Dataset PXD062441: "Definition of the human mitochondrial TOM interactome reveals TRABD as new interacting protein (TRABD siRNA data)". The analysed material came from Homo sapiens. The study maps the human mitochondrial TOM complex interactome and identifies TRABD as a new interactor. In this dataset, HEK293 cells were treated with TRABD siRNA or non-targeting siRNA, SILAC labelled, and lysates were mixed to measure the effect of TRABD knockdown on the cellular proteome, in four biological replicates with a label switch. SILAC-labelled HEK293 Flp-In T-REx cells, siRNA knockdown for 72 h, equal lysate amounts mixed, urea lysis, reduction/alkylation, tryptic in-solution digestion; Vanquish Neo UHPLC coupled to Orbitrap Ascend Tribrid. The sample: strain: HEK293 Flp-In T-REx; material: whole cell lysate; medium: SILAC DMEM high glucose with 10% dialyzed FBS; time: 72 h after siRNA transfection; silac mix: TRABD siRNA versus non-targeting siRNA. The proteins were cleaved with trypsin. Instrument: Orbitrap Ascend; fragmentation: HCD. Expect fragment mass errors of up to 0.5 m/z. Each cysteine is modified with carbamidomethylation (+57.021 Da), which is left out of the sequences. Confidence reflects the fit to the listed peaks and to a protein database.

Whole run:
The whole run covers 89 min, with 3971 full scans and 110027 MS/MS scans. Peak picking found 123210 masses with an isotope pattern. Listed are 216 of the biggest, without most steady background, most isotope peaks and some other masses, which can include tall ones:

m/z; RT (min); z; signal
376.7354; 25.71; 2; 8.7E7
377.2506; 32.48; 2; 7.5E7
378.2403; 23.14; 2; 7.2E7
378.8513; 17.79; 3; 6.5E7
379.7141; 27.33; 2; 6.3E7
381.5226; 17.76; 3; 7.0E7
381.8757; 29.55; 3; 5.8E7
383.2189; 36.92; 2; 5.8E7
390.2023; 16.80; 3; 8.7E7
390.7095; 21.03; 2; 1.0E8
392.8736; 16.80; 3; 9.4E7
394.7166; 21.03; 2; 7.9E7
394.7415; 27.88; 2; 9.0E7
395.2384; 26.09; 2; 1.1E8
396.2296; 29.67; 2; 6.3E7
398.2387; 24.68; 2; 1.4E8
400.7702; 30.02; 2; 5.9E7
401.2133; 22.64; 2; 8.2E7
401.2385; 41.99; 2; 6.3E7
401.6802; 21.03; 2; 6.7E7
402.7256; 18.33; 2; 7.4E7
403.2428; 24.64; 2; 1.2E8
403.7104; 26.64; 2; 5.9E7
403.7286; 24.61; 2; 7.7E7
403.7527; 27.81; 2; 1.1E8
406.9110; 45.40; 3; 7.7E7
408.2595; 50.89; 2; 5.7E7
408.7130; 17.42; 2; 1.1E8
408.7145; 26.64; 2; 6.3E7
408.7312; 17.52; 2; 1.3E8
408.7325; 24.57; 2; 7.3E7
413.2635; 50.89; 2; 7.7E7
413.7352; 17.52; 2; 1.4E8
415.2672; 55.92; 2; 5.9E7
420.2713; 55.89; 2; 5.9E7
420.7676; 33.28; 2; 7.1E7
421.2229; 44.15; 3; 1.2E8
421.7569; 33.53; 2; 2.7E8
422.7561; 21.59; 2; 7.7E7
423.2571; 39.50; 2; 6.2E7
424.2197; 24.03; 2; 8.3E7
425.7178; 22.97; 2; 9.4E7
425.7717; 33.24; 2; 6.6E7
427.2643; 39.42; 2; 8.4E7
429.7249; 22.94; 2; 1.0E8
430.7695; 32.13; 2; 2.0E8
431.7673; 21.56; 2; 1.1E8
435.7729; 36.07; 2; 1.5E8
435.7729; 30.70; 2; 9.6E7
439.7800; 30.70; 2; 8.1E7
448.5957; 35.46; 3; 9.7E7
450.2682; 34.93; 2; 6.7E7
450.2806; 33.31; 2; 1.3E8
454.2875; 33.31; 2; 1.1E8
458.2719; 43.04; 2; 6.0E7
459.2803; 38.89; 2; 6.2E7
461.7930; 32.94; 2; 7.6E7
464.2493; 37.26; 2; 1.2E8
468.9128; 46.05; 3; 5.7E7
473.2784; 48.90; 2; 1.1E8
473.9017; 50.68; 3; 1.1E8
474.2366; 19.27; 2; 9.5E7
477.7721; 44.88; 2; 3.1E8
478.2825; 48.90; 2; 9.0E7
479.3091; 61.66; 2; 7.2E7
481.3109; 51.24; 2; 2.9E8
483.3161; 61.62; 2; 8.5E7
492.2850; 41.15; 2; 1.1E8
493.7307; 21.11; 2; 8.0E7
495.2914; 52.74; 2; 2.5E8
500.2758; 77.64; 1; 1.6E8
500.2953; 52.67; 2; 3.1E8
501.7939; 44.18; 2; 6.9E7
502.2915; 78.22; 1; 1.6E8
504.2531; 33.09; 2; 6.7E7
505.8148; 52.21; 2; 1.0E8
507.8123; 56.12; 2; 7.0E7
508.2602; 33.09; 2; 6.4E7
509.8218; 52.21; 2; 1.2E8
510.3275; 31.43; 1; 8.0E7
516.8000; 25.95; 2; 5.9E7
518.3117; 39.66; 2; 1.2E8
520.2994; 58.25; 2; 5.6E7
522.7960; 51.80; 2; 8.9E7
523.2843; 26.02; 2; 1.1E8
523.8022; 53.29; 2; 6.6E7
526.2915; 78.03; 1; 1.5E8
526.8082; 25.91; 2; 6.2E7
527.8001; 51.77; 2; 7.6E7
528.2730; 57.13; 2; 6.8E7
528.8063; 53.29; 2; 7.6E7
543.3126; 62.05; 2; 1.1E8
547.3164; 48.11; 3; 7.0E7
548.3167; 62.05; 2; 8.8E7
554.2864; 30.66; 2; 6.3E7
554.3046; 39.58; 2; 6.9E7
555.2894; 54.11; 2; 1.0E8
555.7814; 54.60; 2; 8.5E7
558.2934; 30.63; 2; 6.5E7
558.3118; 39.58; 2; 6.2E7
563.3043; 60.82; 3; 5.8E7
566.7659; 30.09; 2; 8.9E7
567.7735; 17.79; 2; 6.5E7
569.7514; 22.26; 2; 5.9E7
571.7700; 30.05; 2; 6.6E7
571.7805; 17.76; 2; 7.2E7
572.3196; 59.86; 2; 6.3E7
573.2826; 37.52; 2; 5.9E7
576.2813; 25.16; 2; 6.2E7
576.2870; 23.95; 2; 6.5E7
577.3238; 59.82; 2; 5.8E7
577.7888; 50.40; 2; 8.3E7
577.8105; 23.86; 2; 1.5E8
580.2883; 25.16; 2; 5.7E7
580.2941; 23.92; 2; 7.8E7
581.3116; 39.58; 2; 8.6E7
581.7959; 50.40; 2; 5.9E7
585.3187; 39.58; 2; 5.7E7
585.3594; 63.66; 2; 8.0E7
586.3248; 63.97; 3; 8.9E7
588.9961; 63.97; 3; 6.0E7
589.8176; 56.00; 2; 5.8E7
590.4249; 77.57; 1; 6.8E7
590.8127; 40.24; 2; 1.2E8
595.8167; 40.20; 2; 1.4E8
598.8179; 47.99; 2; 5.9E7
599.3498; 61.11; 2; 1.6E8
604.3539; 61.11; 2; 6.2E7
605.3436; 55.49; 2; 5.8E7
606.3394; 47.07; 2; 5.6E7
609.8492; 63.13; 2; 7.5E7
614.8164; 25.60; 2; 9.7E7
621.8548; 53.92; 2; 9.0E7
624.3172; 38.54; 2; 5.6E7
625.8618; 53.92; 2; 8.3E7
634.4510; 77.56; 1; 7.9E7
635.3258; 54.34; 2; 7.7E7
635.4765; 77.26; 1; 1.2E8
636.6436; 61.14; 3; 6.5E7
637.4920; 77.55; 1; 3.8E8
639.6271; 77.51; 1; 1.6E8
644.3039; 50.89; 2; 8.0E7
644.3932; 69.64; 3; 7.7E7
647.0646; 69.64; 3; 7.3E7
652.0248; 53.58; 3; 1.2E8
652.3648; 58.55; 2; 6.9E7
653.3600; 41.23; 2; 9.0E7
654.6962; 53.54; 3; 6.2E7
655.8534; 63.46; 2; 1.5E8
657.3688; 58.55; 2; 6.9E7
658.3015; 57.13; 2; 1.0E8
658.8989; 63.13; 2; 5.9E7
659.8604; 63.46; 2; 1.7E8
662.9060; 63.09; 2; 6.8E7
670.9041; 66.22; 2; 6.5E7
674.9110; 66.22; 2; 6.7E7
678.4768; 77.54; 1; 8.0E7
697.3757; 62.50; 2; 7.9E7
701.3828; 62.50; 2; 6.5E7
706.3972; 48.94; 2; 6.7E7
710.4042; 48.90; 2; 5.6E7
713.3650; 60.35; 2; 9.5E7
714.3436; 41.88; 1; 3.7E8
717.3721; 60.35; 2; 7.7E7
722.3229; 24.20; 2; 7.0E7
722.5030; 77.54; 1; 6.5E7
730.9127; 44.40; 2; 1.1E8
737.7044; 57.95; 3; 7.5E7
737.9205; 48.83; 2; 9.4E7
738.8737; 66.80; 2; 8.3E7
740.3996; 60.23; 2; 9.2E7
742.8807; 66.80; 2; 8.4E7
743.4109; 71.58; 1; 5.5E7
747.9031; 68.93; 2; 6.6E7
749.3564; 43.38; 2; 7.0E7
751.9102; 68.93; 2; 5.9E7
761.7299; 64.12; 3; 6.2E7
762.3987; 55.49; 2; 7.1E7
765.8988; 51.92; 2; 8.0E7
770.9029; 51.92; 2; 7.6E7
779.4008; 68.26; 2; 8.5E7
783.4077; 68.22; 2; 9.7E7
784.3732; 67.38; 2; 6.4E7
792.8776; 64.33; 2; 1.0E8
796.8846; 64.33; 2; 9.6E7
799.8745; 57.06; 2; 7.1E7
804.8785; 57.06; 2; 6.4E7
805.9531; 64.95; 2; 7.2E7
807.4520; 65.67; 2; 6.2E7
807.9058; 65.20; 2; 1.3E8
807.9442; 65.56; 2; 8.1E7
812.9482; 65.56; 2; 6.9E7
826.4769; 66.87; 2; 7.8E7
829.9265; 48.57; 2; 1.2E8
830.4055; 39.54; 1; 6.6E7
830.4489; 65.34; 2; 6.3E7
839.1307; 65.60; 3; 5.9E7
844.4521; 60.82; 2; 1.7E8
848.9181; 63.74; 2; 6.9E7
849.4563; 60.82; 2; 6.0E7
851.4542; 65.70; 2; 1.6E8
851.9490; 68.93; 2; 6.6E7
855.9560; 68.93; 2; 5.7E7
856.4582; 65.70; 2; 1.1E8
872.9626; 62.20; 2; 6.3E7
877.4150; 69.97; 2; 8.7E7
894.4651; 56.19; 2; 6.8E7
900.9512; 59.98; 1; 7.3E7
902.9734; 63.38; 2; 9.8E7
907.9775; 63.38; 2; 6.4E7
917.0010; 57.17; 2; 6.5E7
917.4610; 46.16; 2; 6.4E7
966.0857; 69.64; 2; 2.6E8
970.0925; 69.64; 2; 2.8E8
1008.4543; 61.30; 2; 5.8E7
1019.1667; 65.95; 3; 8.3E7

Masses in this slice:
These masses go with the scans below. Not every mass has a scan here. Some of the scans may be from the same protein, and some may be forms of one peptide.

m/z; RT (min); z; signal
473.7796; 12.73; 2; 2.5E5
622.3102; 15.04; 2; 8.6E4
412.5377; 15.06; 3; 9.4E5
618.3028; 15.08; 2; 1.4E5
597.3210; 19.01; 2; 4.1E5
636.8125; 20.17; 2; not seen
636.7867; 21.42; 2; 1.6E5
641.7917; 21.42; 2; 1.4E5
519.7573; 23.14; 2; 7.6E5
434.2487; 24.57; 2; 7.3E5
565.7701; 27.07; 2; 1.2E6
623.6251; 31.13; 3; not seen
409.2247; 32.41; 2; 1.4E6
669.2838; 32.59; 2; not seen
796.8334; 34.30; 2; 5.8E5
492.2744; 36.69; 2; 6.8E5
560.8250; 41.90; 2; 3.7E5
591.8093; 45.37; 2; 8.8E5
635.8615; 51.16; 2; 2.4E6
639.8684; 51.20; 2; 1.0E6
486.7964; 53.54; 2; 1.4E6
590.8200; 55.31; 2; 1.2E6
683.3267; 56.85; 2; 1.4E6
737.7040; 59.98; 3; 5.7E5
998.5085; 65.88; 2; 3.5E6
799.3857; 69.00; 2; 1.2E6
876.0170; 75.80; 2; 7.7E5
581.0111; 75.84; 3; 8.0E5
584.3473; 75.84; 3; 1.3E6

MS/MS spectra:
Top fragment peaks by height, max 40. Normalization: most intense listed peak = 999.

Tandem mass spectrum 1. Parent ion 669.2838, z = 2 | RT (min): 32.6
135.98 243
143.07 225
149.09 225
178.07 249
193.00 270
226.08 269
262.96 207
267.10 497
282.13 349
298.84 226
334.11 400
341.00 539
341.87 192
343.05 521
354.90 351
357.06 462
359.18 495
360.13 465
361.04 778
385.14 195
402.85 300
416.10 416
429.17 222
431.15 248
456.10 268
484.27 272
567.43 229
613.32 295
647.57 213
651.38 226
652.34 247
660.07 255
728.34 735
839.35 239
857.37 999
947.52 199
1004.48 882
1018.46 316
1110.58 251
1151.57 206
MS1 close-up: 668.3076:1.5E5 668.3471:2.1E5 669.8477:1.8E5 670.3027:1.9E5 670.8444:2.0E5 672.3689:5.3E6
Matched peaks:
mz,ion
334.11,b3+
429.17,y7++
484.27,y4+
567.43,y9-H2O++
613.32,y5+
728.34,y6+
839.35,y7-H2O+
857.37,y7+
1004.48,y8+
1151.57,y9+
Possible identities: {"ADFFEDENGQR[Label:13C(6)15N(4)]": 0.99}

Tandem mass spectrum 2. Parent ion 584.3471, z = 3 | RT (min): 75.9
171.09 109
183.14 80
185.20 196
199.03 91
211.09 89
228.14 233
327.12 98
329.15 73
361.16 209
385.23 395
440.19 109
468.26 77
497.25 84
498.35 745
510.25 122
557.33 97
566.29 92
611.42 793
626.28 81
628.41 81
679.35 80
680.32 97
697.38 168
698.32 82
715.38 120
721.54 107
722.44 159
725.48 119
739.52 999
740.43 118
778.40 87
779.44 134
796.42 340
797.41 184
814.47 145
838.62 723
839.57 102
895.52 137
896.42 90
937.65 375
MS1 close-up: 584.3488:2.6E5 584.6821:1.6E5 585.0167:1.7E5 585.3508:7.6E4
Matched peaks:
mz,ion
185.20,y1+
211.09,b2-NH3+
228.14,b2+
329.15,b3+
385.23,y3+
440.19,b4-H2O+
498.35,y4+
557.33,b5+
611.42,y5+
628.41,b6+
697.38,b7-H2O+
715.38,b7+
721.54,y6-H2O+
722.44,y6-NH3+
739.52,y6+
740.43,y6+ 13C
796.42,b8-H2O+
797.41,b8-H2O+ 13C
814.47,b8+
838.62,y7+
839.57,y7+ 13C
895.52,b9-H2O+
896.42,b9-H2O+ 13C
937.65,y8+
Possible identities: {"LNTEVASVVVQLLSIR[Label:13C(6)15N(4)]": 0.99}

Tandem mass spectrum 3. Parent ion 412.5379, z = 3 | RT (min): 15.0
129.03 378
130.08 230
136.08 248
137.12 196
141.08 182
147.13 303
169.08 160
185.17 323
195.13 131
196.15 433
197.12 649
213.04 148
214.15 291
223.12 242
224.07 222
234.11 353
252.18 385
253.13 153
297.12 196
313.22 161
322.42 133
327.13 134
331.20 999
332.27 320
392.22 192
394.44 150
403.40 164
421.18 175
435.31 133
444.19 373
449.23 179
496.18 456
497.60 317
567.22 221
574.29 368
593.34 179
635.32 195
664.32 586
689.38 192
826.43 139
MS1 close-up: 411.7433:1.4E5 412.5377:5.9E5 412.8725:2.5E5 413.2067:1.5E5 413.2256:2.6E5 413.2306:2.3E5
Matched peaks:
mz,ion
129.03,y1-H2O+
147.13,y1+
214.15,a2+
234.11,y2+
313.22,y3-H2O+
331.20,y3+
392.22,b4-H2O+
444.19,b8-H2O++
449.23,y8++
497.60,y9++
574.29,y5+
689.38,y6+
826.43,y7+
Possible identities: {"QLPAHDQDPSK": 0.99}

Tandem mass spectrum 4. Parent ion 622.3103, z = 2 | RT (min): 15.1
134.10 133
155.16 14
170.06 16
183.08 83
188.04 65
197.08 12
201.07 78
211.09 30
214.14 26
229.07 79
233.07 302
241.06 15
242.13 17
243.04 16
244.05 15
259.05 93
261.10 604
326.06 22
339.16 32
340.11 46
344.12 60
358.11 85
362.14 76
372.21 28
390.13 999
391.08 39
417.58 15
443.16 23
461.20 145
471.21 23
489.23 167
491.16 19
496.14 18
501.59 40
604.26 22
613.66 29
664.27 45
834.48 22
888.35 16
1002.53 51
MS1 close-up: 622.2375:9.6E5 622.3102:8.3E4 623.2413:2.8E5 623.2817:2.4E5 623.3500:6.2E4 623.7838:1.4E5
Matched peaks:
mz,ion
155.16,y1+
214.14,a2+
834.48,y7+
Possible identities: {"QLPAHDQDPSK[Label:13C(6)15N(2)]": 0.35}

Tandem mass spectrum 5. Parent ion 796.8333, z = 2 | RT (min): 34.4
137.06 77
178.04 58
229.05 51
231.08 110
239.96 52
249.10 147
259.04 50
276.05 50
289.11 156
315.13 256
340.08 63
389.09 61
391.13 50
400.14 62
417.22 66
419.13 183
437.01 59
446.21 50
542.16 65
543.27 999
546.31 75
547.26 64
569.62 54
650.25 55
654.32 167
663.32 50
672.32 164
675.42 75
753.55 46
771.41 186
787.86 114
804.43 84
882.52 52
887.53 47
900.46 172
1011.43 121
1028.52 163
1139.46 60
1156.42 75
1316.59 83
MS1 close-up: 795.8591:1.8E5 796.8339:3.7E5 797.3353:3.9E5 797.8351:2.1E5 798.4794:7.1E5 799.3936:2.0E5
Matched peaks:
mz,ion
137.06,y1-H2O+
249.10,a2+
259.04,b2-H2O+
315.13,y2+
419.13,b3-H2O+
446.21,y3+
543.27,y4+
654.32,y5-H2O+
672.32,y5+
675.42,b5-H2O+
771.41,y6+
787.86,parent-H2O++
804.43,b6-H2O+
882.52,y7-H2O+
900.46,y7+
1011.43,y8-NH3+
1028.52,y8+
1139.46,y9-NH3+
1156.42,y9+
1316.59,y10+
Possible identities: {"EFCQQEVEPMCK[Label:13C(6)15N(2)]": 0.99}

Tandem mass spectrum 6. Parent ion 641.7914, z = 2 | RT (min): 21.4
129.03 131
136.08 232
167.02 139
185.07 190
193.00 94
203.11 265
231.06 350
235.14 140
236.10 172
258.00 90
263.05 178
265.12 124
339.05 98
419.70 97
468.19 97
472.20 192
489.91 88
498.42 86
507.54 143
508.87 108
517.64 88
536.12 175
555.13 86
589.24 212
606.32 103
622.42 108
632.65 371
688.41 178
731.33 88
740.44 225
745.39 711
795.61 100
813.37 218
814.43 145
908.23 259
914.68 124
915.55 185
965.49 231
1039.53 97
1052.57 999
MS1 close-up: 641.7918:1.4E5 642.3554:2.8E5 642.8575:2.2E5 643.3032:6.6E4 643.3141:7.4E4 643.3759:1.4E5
Matched peaks:
mz,ion
136.08,imm. Y
167.02,y1-H2O+
185.07,y1+
203.11,a2+
231.06,b2+
472.20,y4+
632.65,parent-H2O++
688.41,y6+
745.39,y7+
908.23,y8+
965.49,y9+
1052.57,y10+
Possible identities: {"TESGYGSESSLR[Label:13C(6)15N(4)]": 0.99}

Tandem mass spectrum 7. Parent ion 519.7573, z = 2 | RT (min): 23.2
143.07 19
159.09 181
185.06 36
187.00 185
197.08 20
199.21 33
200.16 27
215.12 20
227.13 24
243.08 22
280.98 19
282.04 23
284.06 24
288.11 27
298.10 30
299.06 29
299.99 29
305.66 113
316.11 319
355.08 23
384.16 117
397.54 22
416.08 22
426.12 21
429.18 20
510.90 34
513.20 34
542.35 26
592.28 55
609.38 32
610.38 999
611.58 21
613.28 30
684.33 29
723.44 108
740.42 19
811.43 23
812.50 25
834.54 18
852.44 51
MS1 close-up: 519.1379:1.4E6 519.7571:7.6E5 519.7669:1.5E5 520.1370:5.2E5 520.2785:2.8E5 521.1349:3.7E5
Matched peaks:
mz,ion
159.09,a2+
185.06,y1+
187.00,b2+
288.11,a3+
298.10,b3-H2O+
305.66,y6++
316.11,b3+
384.16,y4+
429.18,b4+
510.90,parent-H2O++
513.20,y5+
592.28,y6-H2O+
610.38,y6+
684.33,a7+
723.44,y7+
852.44,y8+
Possible identities: {"DAEIPEGAAR[Label:13C(6)15N(4)]": 0.99}

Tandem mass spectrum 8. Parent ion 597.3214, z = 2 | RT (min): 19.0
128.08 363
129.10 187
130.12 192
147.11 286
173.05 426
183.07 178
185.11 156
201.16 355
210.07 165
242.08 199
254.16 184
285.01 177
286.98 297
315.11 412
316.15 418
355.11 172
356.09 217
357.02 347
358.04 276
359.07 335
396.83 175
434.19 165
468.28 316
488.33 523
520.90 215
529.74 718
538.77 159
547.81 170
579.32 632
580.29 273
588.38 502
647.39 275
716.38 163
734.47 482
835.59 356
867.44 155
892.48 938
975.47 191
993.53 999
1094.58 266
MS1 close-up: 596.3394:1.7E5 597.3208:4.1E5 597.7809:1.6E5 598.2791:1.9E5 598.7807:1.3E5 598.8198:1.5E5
Matched peaks:
mz,ion
130.12,y1-NH3+
147.11,y1+
173.05,a2+
183.07,b2-H2O+
201.16,b2+
359.07,b4+
538.77,y11-H2O++
547.81,y11++
588.38,parent-H2O++
647.39,y6+
716.38,y7-H2O+
734.47,y7+
835.59,y8+
892.48,y9+
975.47,y10-H2O+
993.53,y10+
1094.58,y11+
Possible identities: {"VTTGTSNTTAIK": 0.99}

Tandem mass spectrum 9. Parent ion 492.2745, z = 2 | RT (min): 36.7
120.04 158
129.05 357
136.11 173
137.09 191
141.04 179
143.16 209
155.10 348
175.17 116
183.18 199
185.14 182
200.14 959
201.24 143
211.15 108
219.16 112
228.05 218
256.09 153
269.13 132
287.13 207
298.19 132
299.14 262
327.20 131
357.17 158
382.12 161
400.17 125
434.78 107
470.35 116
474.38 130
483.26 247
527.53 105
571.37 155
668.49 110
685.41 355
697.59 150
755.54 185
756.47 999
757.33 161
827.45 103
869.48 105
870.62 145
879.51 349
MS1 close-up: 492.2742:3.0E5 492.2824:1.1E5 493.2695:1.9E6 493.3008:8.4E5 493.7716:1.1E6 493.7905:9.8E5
Matched peaks:
mz,ion
137.09,y1-H2O+
155.10,y1+
200.14,a2+
211.15,b2-NH3+
228.05,b2+
299.14,b3+
357.17,y3+
470.35,y4+
483.26,parent-H2O++
571.37,y5+
685.41,y6+
756.47,y7+
757.33,y7+ 13C
869.48,y8+
Possible identities: {"NIANTLMAK[Label:13C(6)15N(2)]": 0.99}

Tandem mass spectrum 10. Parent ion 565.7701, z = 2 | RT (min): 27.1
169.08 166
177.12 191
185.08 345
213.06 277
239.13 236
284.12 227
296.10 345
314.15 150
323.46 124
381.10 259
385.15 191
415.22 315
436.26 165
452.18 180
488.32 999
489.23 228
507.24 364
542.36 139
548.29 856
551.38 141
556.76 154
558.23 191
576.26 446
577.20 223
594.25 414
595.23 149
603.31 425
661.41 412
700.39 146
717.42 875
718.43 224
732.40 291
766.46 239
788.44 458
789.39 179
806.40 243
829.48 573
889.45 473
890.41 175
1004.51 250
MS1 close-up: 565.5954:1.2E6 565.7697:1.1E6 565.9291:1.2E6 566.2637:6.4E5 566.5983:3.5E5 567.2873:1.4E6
Matched peaks:
mz,ion
169.08,b2-H2O+
185.08,y1+
284.12,b3-H2O+
314.15,y2+
381.10,b4-H2O+
385.15,y3+
415.22,y7++
452.18,b5-H2O+
548.29,y4+
556.76,parent-H2O++
661.41,y5+
732.40,y6+
829.48,y7+
Possible identities: {"EGDPAIYAER[Label:13C(6)15N(4)]": 0.99}

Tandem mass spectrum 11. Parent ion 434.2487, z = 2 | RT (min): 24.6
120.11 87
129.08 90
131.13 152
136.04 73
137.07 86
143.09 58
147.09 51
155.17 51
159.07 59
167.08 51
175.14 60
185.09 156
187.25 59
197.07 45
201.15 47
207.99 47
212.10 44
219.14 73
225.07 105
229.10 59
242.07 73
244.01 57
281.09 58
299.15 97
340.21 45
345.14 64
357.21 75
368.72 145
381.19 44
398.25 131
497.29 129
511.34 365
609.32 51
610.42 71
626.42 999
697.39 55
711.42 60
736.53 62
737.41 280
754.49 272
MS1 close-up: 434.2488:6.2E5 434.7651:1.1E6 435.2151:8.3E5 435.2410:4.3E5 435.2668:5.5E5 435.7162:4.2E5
Matched peaks:
mz,ion
167.08,y1-H2O+
185.09,y1+
225.07,b2-NH3+
242.07,b2+
281.09,y2-H2O+
299.15,y2+
340.21,b3-NH3+
357.21,b3+
368.72,y6-H2O++
381.19,y3-NH3+
398.25,y3+
511.34,y4+
609.32,y5-NH3+
626.42,y5+
737.41,y6-NH3+
754.49,y6+
Possible identities: {"LQDLVNR[Label:13C(6)15N(4)]": 0.99}

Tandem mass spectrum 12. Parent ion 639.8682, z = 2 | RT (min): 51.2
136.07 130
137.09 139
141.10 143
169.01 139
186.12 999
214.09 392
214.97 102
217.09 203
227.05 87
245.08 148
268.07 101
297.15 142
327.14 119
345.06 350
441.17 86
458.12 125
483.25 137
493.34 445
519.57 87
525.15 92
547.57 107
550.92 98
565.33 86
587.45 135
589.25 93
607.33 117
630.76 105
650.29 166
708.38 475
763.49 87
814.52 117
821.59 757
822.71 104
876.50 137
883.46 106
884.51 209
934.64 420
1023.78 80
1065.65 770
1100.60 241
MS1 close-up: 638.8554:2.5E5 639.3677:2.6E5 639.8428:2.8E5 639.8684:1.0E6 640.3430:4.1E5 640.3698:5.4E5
Matched peaks:
mz,ion
137.09,y1-H2O+
186.12,a2+
214.09,b2+
297.15,y3+
327.14,b3-H2O+
345.06,b3+
441.17,b4-NH3+
458.12,b4+
493.34,y5+
607.33,y6+
630.76,parent-H2O++
708.38,y7+
821.59,y8+
822.71,y8+ 13C
883.46,b8+
934.64,y9+
1065.65,y10+
Possible identities: {"NVMILTNPVAAK[Label:13C(6)15N(2)]": 0.99}

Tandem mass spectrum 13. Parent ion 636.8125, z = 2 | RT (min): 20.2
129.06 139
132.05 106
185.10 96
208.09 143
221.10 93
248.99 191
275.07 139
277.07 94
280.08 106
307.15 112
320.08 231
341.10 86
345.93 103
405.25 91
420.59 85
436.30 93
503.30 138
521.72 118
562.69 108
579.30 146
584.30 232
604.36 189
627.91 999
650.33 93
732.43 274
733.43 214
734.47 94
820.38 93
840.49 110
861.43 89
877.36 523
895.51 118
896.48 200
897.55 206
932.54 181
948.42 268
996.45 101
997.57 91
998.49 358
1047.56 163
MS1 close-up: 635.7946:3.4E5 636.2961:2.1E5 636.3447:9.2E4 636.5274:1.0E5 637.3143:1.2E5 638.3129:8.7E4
Matched peaks:
mz,ion
185.10,y1+
208.09,b2-H2O+
307.15,b3-H2O+
436.30,b5-NH3+
604.36,y5+
627.91,parent-H2O++
733.43,y6+
734.47,y6+ 13C
820.38,y7+
877.36,y8+
948.42,y9+
1047.56,y10+
Possible identities: {"QPVAGSEGAQYR[Label:13C(6)15N(4)]": 0.99}

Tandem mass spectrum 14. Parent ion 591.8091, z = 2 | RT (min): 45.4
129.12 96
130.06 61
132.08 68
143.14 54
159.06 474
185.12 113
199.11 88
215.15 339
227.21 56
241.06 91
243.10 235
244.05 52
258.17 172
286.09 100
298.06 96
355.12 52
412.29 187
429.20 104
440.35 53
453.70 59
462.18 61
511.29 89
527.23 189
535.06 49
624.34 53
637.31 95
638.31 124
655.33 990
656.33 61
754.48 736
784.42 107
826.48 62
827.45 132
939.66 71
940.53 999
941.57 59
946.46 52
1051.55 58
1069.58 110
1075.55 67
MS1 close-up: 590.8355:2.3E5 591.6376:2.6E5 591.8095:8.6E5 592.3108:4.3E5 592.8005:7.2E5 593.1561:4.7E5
Matched peaks:
mz,ion
159.06,imm. W
185.12,y1+
215.15,a2+
243.10,b2+
298.06,y2+
412.29,y3+
429.20,b3+
511.29,b4-NH3+
527.23,y4+
637.31,y5-H2O+
638.31,b5-H2O+ or y5-NH3+
655.33,y5+
656.33,b5+
754.48,y6+
940.53,y7+
941.57,y7+ 13C
1051.55,y8-H2O+
1069.58,y8+
Possible identities: {"LEWVQDNIR[Label:13C(6)15N(4)]": 0.99}

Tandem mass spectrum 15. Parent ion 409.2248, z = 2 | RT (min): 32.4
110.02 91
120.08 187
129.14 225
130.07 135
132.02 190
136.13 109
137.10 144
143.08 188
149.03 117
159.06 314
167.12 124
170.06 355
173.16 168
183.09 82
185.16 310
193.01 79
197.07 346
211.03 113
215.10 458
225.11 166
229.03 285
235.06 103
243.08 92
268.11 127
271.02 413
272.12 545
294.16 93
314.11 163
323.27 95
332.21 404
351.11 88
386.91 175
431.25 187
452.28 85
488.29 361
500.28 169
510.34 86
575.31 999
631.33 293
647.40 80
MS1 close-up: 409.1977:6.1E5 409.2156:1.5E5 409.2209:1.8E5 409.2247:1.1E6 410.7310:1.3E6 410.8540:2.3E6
Matched peaks:
mz,ion
120.08,imm. F
167.12,y1-H2O+
185.16,y1+
215.10,a2+
225.11,b2-H2O+
243.08,b2+
314.11,y2-H2O+
332.21,y2+
431.25,y3+
488.29,y4+
575.31,y5+
Possible identities: {"ELSGVFR[Label:13C(6)15N(4)]": 0.99}

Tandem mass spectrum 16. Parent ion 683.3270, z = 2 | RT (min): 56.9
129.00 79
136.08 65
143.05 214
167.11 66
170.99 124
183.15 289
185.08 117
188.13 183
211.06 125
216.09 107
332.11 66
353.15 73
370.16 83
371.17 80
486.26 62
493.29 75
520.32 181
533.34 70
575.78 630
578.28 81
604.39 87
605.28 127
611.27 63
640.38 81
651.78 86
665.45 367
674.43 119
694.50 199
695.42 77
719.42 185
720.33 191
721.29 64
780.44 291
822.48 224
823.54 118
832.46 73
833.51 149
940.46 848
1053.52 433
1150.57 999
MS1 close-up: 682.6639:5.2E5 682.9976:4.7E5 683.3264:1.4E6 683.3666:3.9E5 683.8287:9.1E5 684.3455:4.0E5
Matched peaks:
mz,ion
167.11,y1-H2O+
185.08,y1+
188.13,a2+
216.09,b2+
332.11,y2+
575.78,y9++
578.28,y4+
665.45,y5+
674.43,parent-H2O++
780.44,y6+
940.46,y7+
1053.52,y8+
1150.57,y9+
Possible identities: {"NTPLCDSFVFR[Label:13C(6)15N(4)]": 0.99}

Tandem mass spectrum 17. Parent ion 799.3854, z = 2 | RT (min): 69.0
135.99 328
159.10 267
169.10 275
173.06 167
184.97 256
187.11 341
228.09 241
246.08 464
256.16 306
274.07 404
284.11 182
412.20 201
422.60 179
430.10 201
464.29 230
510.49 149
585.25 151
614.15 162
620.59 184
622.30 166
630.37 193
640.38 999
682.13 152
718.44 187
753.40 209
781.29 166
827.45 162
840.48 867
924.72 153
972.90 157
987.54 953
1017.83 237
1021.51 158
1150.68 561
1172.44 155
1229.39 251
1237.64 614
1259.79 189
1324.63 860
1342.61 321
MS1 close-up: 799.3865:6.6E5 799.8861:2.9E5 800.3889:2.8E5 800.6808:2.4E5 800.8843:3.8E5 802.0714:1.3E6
Matched peaks:
mz,ion
135.99,imm. Y
159.10,imm. W
246.08,a2+
256.16,b2-H2O+
274.07,b2+
412.20,y3-NH3+
430.10,b4-H2O+
622.30,y5-H2O+
640.38,y5+
753.40,y6+
827.45,b7-H2O+
840.48,y7+
987.54,y8+
1150.68,y9+
1237.64,y10+
1324.63,y11+
Possible identities: {"SWSSYFSLPNPFR[Label:13C(6)15N(4)]": 0.99}

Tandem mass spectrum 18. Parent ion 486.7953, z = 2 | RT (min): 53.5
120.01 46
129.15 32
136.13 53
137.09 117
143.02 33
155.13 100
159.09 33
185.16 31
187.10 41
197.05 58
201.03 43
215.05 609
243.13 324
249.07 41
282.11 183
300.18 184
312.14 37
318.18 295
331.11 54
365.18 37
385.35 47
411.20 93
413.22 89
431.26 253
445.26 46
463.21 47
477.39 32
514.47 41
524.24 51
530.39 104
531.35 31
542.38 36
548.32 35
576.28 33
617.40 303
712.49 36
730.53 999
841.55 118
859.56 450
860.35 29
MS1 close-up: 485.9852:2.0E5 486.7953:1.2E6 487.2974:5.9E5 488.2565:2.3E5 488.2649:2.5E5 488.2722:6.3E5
Matched peaks:
mz,ion
136.13,imm. Y
137.09,y1-H2O+
155.13,y1+
215.05,a2+
243.13,b2+
300.18,y2-H2O+
318.18,y2+
413.22,y3-H2O+
431.26,y3+
524.24,b5-H2O+
530.39,y4+
531.35,y4+ 13C
542.38,b5+
617.40,y5+
712.49,y6-H2O+
730.53,y6+
841.55,y7-H2O+
859.56,y7+
Possible identities: {"LELSVLYK[Label:13C(6)15N(2)]": 0.99}

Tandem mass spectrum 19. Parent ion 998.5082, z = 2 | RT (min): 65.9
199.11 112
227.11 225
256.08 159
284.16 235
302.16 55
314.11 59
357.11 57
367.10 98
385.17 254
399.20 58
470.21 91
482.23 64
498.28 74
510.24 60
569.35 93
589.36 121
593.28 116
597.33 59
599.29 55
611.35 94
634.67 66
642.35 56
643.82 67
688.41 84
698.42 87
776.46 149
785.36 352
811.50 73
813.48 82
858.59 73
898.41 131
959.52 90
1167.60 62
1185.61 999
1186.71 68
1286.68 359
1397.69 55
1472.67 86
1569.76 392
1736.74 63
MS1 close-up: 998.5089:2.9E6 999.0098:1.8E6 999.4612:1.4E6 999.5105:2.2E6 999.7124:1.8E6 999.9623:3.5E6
Matched peaks:
mz,ion
284.16,y2-H2O+
302.16,y2+
399.20,a4+
470.21,y4-H2O+
589.36,y5+
593.28,y11++
643.82,y12++
688.41,y6+
776.46,y14-H2O++
785.36,y14++
811.50,b7+
858.59,y8+
898.41,y16++
959.52,y9+
1185.61,y11+
1186.71,y11+ 13C
1286.68,y12+
1472.67,y13+
1569.76,y14+
Possible identities: {"LSPEPWTPETGLVTDAFK[Label:13C(6)15N(2)]": 0.99}

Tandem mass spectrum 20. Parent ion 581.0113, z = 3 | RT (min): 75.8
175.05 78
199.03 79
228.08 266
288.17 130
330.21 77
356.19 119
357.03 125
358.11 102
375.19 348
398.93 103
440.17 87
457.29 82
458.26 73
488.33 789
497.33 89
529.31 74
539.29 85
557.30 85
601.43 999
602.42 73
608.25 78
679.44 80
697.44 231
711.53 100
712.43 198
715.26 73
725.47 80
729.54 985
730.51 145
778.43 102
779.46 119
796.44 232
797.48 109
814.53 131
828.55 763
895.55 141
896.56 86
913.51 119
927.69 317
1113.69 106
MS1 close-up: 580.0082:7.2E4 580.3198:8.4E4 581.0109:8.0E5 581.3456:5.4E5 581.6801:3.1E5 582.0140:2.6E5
Compared with scan 2, the neutral mass is about 10.01 Da lighter. Shared peaks include that scan's b2+, b5+ and b7+. Moved by the same mass: that scan's y1+ to 175.05, y3+ to 375.19, y4+ to 488.33, y5+ to 601.43, y6+ to 729.54.
Matched peaks:
mz,ion
175.05,y1+
228.08,b2+
288.17,y2+
375.19,y3+
398.93,b8-H2O++
440.17,b4-H2O+
457.29,b9++
458.26,b4+
488.33,y4+
529.31,a5+
539.29,b5-H2O+
557.30,b5+
601.43,y5+
602.42,y5+ 13C
697.44,b7-H2O+
711.53,y6-H2O+
712.43,y6-NH3+
715.26,b7+
729.54,y6+
730.51,y6+ 13C
796.44,b8-H2O+
797.48,b8-H2O+ 13C
814.53,b8+ or y15++
828.55,y7+
895.55,b9-H2O+
896.56,b9-H2O+ 13C
913.51,b9+
927.69,y8+
1113.69,y10+
Possible identities: {"LNTEVASVVVQLLSIR": 0.99}

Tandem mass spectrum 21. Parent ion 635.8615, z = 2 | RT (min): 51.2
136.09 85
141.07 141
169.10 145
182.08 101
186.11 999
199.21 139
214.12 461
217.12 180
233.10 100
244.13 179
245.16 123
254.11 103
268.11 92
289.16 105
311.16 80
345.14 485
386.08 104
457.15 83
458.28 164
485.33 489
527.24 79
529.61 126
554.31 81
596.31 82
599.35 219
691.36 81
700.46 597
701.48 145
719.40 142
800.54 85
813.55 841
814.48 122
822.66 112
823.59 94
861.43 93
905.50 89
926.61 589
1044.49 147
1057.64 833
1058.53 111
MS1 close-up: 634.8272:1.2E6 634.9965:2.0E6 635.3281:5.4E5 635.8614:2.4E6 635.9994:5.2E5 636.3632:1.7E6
Compared with scan 12, this peptide measures about 8.01 Da lighter. The peaks in common include scan 12's b2+, b3+ and b4+. Moved by the same mass: that scan's y3+ to 289.16, y5+ to 485.33, y6+ to 599.35, y7+ to 700.46, y8+ to 813.55.
Matched peaks:
mz,ion
186.11,a2+
214.12,b2+
289.16,y3+
345.14,b3+
458.28,b4+
485.33,y5+
527.24,b10++
529.61,y10++
554.31,b5-NH3+
599.35,y6+
700.46,y7+
701.48,y7+ 13C
813.55,y8+
814.48,y8+ 13C
926.61,y9+
1057.64,y10+
1058.53,y10+ 13C
Possible identities: {"NVMILTNPVAAK": 0.99}

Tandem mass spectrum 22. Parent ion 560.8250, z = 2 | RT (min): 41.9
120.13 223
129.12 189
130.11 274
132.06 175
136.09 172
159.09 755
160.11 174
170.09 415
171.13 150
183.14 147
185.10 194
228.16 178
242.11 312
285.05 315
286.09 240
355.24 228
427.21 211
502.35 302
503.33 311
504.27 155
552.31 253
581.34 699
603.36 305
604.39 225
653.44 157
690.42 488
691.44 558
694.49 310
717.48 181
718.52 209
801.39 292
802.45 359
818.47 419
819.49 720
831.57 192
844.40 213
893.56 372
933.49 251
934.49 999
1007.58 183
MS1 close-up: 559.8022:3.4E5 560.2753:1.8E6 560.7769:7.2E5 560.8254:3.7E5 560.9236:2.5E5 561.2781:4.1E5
Matched peaks:
mz,ion
228.16,b2+
427.21,b4+
581.34,y5+
694.49,y6+
893.56,y8+
1007.58,y9+
Possible identities: {"INAQLPLTDK[Label:13C(6)15N(2)]": 0.45}

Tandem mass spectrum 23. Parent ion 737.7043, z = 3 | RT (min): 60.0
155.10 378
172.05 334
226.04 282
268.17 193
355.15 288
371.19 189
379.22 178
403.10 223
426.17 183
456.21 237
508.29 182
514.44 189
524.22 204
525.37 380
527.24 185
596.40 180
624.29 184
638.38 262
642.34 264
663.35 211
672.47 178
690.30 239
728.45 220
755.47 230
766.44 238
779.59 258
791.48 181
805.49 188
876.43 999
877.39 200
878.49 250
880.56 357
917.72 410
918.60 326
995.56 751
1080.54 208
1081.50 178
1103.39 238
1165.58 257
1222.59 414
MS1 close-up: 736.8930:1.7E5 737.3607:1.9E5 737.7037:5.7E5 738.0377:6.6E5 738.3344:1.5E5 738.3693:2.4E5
Matched peaks:
mz,ion
155.10,y1+
268.17,y2+
379.22,y3-H2O+
426.17,b4+
508.29,y4-NH3+
524.22,b10++
525.37,y4+
527.24,b5+
638.38,y5+
690.30,b6+
766.44,y6+
876.43,b8+
877.39,b8+ 13C
880.56,y7+
995.56,y8+
1103.39,b11+
1165.58,y10+
1222.59,y11+
Possible identities: {"APQETYADIGGLDNQIQEIK[Label:13C(6)15N(2)]": 0.99}

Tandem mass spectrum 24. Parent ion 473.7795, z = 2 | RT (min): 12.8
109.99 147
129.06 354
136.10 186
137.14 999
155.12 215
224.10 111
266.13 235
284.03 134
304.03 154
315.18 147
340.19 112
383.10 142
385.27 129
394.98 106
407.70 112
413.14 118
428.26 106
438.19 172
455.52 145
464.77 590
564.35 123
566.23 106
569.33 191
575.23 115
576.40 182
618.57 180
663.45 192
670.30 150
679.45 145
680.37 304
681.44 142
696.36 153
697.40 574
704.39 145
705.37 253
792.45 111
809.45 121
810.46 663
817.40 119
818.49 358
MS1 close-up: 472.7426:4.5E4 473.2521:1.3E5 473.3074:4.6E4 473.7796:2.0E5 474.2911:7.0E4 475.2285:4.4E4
Matched peaks:
mz,ion
137.14,y1-H2O+
155.12,y1+
464.77,parent-H2O++
564.35,b5+
569.33,y5+
663.45,b6+
680.37,y6-NH3+
681.44,y6-NH3+ 13C
697.40,y6+
792.45,b7+
810.46,y7+
Possible identities: {"K[Label:13C(6)15N(2)]LQGEVEK[Label:13C(6)15N(2)]": 0.99}

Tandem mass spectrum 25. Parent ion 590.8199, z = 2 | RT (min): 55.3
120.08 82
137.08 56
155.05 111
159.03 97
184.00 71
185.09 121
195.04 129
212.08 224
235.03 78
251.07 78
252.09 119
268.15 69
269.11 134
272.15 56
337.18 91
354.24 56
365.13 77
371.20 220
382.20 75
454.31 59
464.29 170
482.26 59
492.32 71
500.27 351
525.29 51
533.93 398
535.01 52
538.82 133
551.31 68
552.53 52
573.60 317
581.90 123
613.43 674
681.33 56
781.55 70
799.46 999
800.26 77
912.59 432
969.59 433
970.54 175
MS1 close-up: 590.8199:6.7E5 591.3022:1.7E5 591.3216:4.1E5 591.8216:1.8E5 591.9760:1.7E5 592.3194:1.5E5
Matched peaks:
mz,ion
159.03,imm. W
184.00,a2+
185.09,y1+
195.04,b2-NH3+
212.08,b2+
251.07,b3-H2O+
252.09,b3-NH3+
269.11,b3+
365.13,b4-NH3+
371.20,y3+
382.20,b4+
482.26,y4-H2O+
500.27,y4+
533.93,y9++
551.31,b5-NH3+
581.90,parent-H2O++
613.43,y5+
681.33,b6+
781.55,y6-H2O+
799.46,y6+
800.26,y6+ 13C
912.59,y7+
969.59,y8+
970.54,y8+ 13C
Possible identities: {"NPGLWLESVR[Label:13C(6)15N(4)]": 0.99}

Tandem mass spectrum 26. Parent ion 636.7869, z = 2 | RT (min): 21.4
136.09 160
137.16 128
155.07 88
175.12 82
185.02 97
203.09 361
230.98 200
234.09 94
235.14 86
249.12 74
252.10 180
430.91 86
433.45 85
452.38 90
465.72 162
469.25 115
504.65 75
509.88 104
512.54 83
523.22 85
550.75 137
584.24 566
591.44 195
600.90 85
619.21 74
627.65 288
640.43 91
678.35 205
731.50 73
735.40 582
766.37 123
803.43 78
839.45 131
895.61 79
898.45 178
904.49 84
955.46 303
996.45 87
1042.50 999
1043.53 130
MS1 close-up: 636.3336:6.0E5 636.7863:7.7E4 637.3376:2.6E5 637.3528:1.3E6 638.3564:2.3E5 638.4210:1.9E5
Compared with scan 6, the neutral mass is about 10.01 Da lighter. The peaks in common include that scan's b2+. Shifted by that mass: scan 6's y1+ to 175.12, y6+ to 678.35, y7+ to 735.40, y8+ to 898.45, y9+ to 955.46.
Matched peaks:
mz,ion
136.09,imm. Y
175.12,y1+
203.09,a2+
230.98,b2+
469.25,y9-H2O++
591.44,y5+
627.65,parent-H2O++
678.35,y6+
735.40,y7+
898.45,y8+
955.46,y9+
1042.50,y10+
1043.53,y10+ 13C
Possible identities: {"TESGYGSESSLR": 0.99}

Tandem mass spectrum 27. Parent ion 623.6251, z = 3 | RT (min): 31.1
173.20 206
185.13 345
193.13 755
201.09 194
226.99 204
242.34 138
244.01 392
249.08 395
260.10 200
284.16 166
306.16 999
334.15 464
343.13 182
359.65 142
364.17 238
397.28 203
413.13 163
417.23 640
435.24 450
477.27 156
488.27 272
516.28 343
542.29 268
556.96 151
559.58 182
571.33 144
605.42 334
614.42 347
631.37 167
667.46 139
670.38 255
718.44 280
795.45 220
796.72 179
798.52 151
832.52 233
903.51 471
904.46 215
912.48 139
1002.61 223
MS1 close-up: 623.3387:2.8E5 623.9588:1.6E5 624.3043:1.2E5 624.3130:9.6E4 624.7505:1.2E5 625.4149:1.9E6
Matched peaks:
mz,ion
185.13,y1+
249.08,a2+
284.16,y2+
413.13,y3+
542.29,y4+
667.46,y11-H2O++
670.38,y5+
795.45,b7-H2O+
796.72,y13++
798.52,y6+
Possible identities: {"FELQHGTEEQQEEVR[Label:13C(6)15N(4)]": 0.99}

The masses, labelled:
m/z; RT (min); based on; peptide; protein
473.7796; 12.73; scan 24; K[Label:13C(6)15N(2)]LQGEVEK[Label:13C(6)15N(2)]; PFDN6
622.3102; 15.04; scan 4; QLPAHDQDPSK[Label:13C(6)15N(2)] (only a guess); TES, if the peptide is right
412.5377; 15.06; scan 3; QLPAHDQDPSK; TES
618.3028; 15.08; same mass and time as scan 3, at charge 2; QLPAHDQDPSK; TES
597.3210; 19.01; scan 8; VTTGTSNTTAIK; RBBP5
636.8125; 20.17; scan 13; QPVAGSEGAQYR[Label:13C(6)15N(4)]; TES
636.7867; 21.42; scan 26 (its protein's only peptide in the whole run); TESGYGSESSLR; CERT1 (rests on one peptide)
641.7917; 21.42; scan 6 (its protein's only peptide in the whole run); TESGYGSESSLR[Label:13C(6)15N(4)]; CERT1 (rests on one peptide)
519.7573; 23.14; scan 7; DAEIPEGAAR[Label:13C(6)15N(4)]; IRS4
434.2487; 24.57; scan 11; LQDLVNR[Label:13C(6)15N(4)]; RBBP5
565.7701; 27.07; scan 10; EGDPAIYAER[Label:13C(6)15N(4)]; TES
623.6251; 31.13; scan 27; FELQHGTEEQQEEVR[Label:13C(6)15N(4)]; PRPF6
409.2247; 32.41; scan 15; ELSGVFR[Label:13C(6)15N(4)]; IRS4
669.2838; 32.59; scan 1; ADFFEDENGQR[Label:13C(6)15N(4)]; ACSL3
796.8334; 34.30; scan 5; EFCQQEVEPMCK[Label:13C(6)15N(2)]; OTUB1
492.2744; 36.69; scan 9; NIANTLMAK[Label:13C(6)15N(2)]; PRPF6
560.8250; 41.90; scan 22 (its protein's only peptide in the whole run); INAQLPLTDK[Label:13C(6)15N(2)] (only a guess); DCAKD, if the peptide is right (rests on one peptide)
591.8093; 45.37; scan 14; LEWVQDNIR[Label:13C(6)15N(4)]; PRPF6
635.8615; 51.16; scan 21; NVMILTNPVAAK; TES
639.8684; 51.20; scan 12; NVMILTNPVAAK[Label:13C(6)15N(2)]; TES
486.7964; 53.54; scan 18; LELSVLYK[Label:13C(6)15N(2)]; OTUB1
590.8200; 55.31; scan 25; NPGLWLESVR[Label:13C(6)15N(4)]; PRPF6
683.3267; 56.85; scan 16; NTPLCDSFVFR[Label:13C(6)15N(4)]; ACSL3
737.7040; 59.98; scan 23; APQETYADIGGLDNQIQEIK[Label:13C(6)15N(2)]; PSMC1
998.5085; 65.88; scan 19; LSPEPWTPETGLVTDAFK[Label:13C(6)15N(2)]; ACSL3 (or a close relative)
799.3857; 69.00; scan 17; SWSSYFSLPNPFR[Label:13C(6)15N(4)]; IRS4
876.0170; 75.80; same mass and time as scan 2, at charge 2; LNTEVASVVVQLLSIR[Label:13C(6)15N(4)]; IRS4
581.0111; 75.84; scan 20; LNTEVASVVVQLLSIR; IRS4
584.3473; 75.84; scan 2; LNTEVASVVVQLLSIR[Label:13C(6)15N(4)]; IRS4

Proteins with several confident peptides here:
- Scans 1, 16 and 19: 3 peptides of Fatty acid CoA ligase Acsl3 (ACSL3, O95573). These scans cover residues 425-435, 548-558 and 682-699 of its 720 residues. 1 of the peptides could also come from a close relative.
- Scans 2, 7, 15, 17 and 20: 4 peptides of Insulin receptor substrate 4 (IRS4, O14654). These scans cover residues 249-255, 268-283, 675-684 and 804-816 of its 1257 residues.
- Scans 3, 10, 12, 13 and 21: 4 peptides of Testin (TES, Q9UGI8). These scans cover residues 90-101, 135-146, 153-163 and 245-254 of its 421 residues. Scan 4 may belong here too.
- Scans 5 and 18: 2 peptides of Ubiquitin thioesterase OTUB1 (OTUB1, Q96FW1). These scans cover residues 52-59 and 202-213 of its 271 residues.
- Scans 8 and 11: 2 peptides of Retinoblastoma-binding protein 5 (RBBP5, Q15291). These scans cover residues 191-202 and 245-251 of its 538 residues.
- Scans 9, 14, 25 and 27: 4 peptides of Pre-mRNA-processing factor 6 (PRPF6, O94906). These scans cover residues 684-692, 776-785, 794-802 and 884-898 of its 941 residues.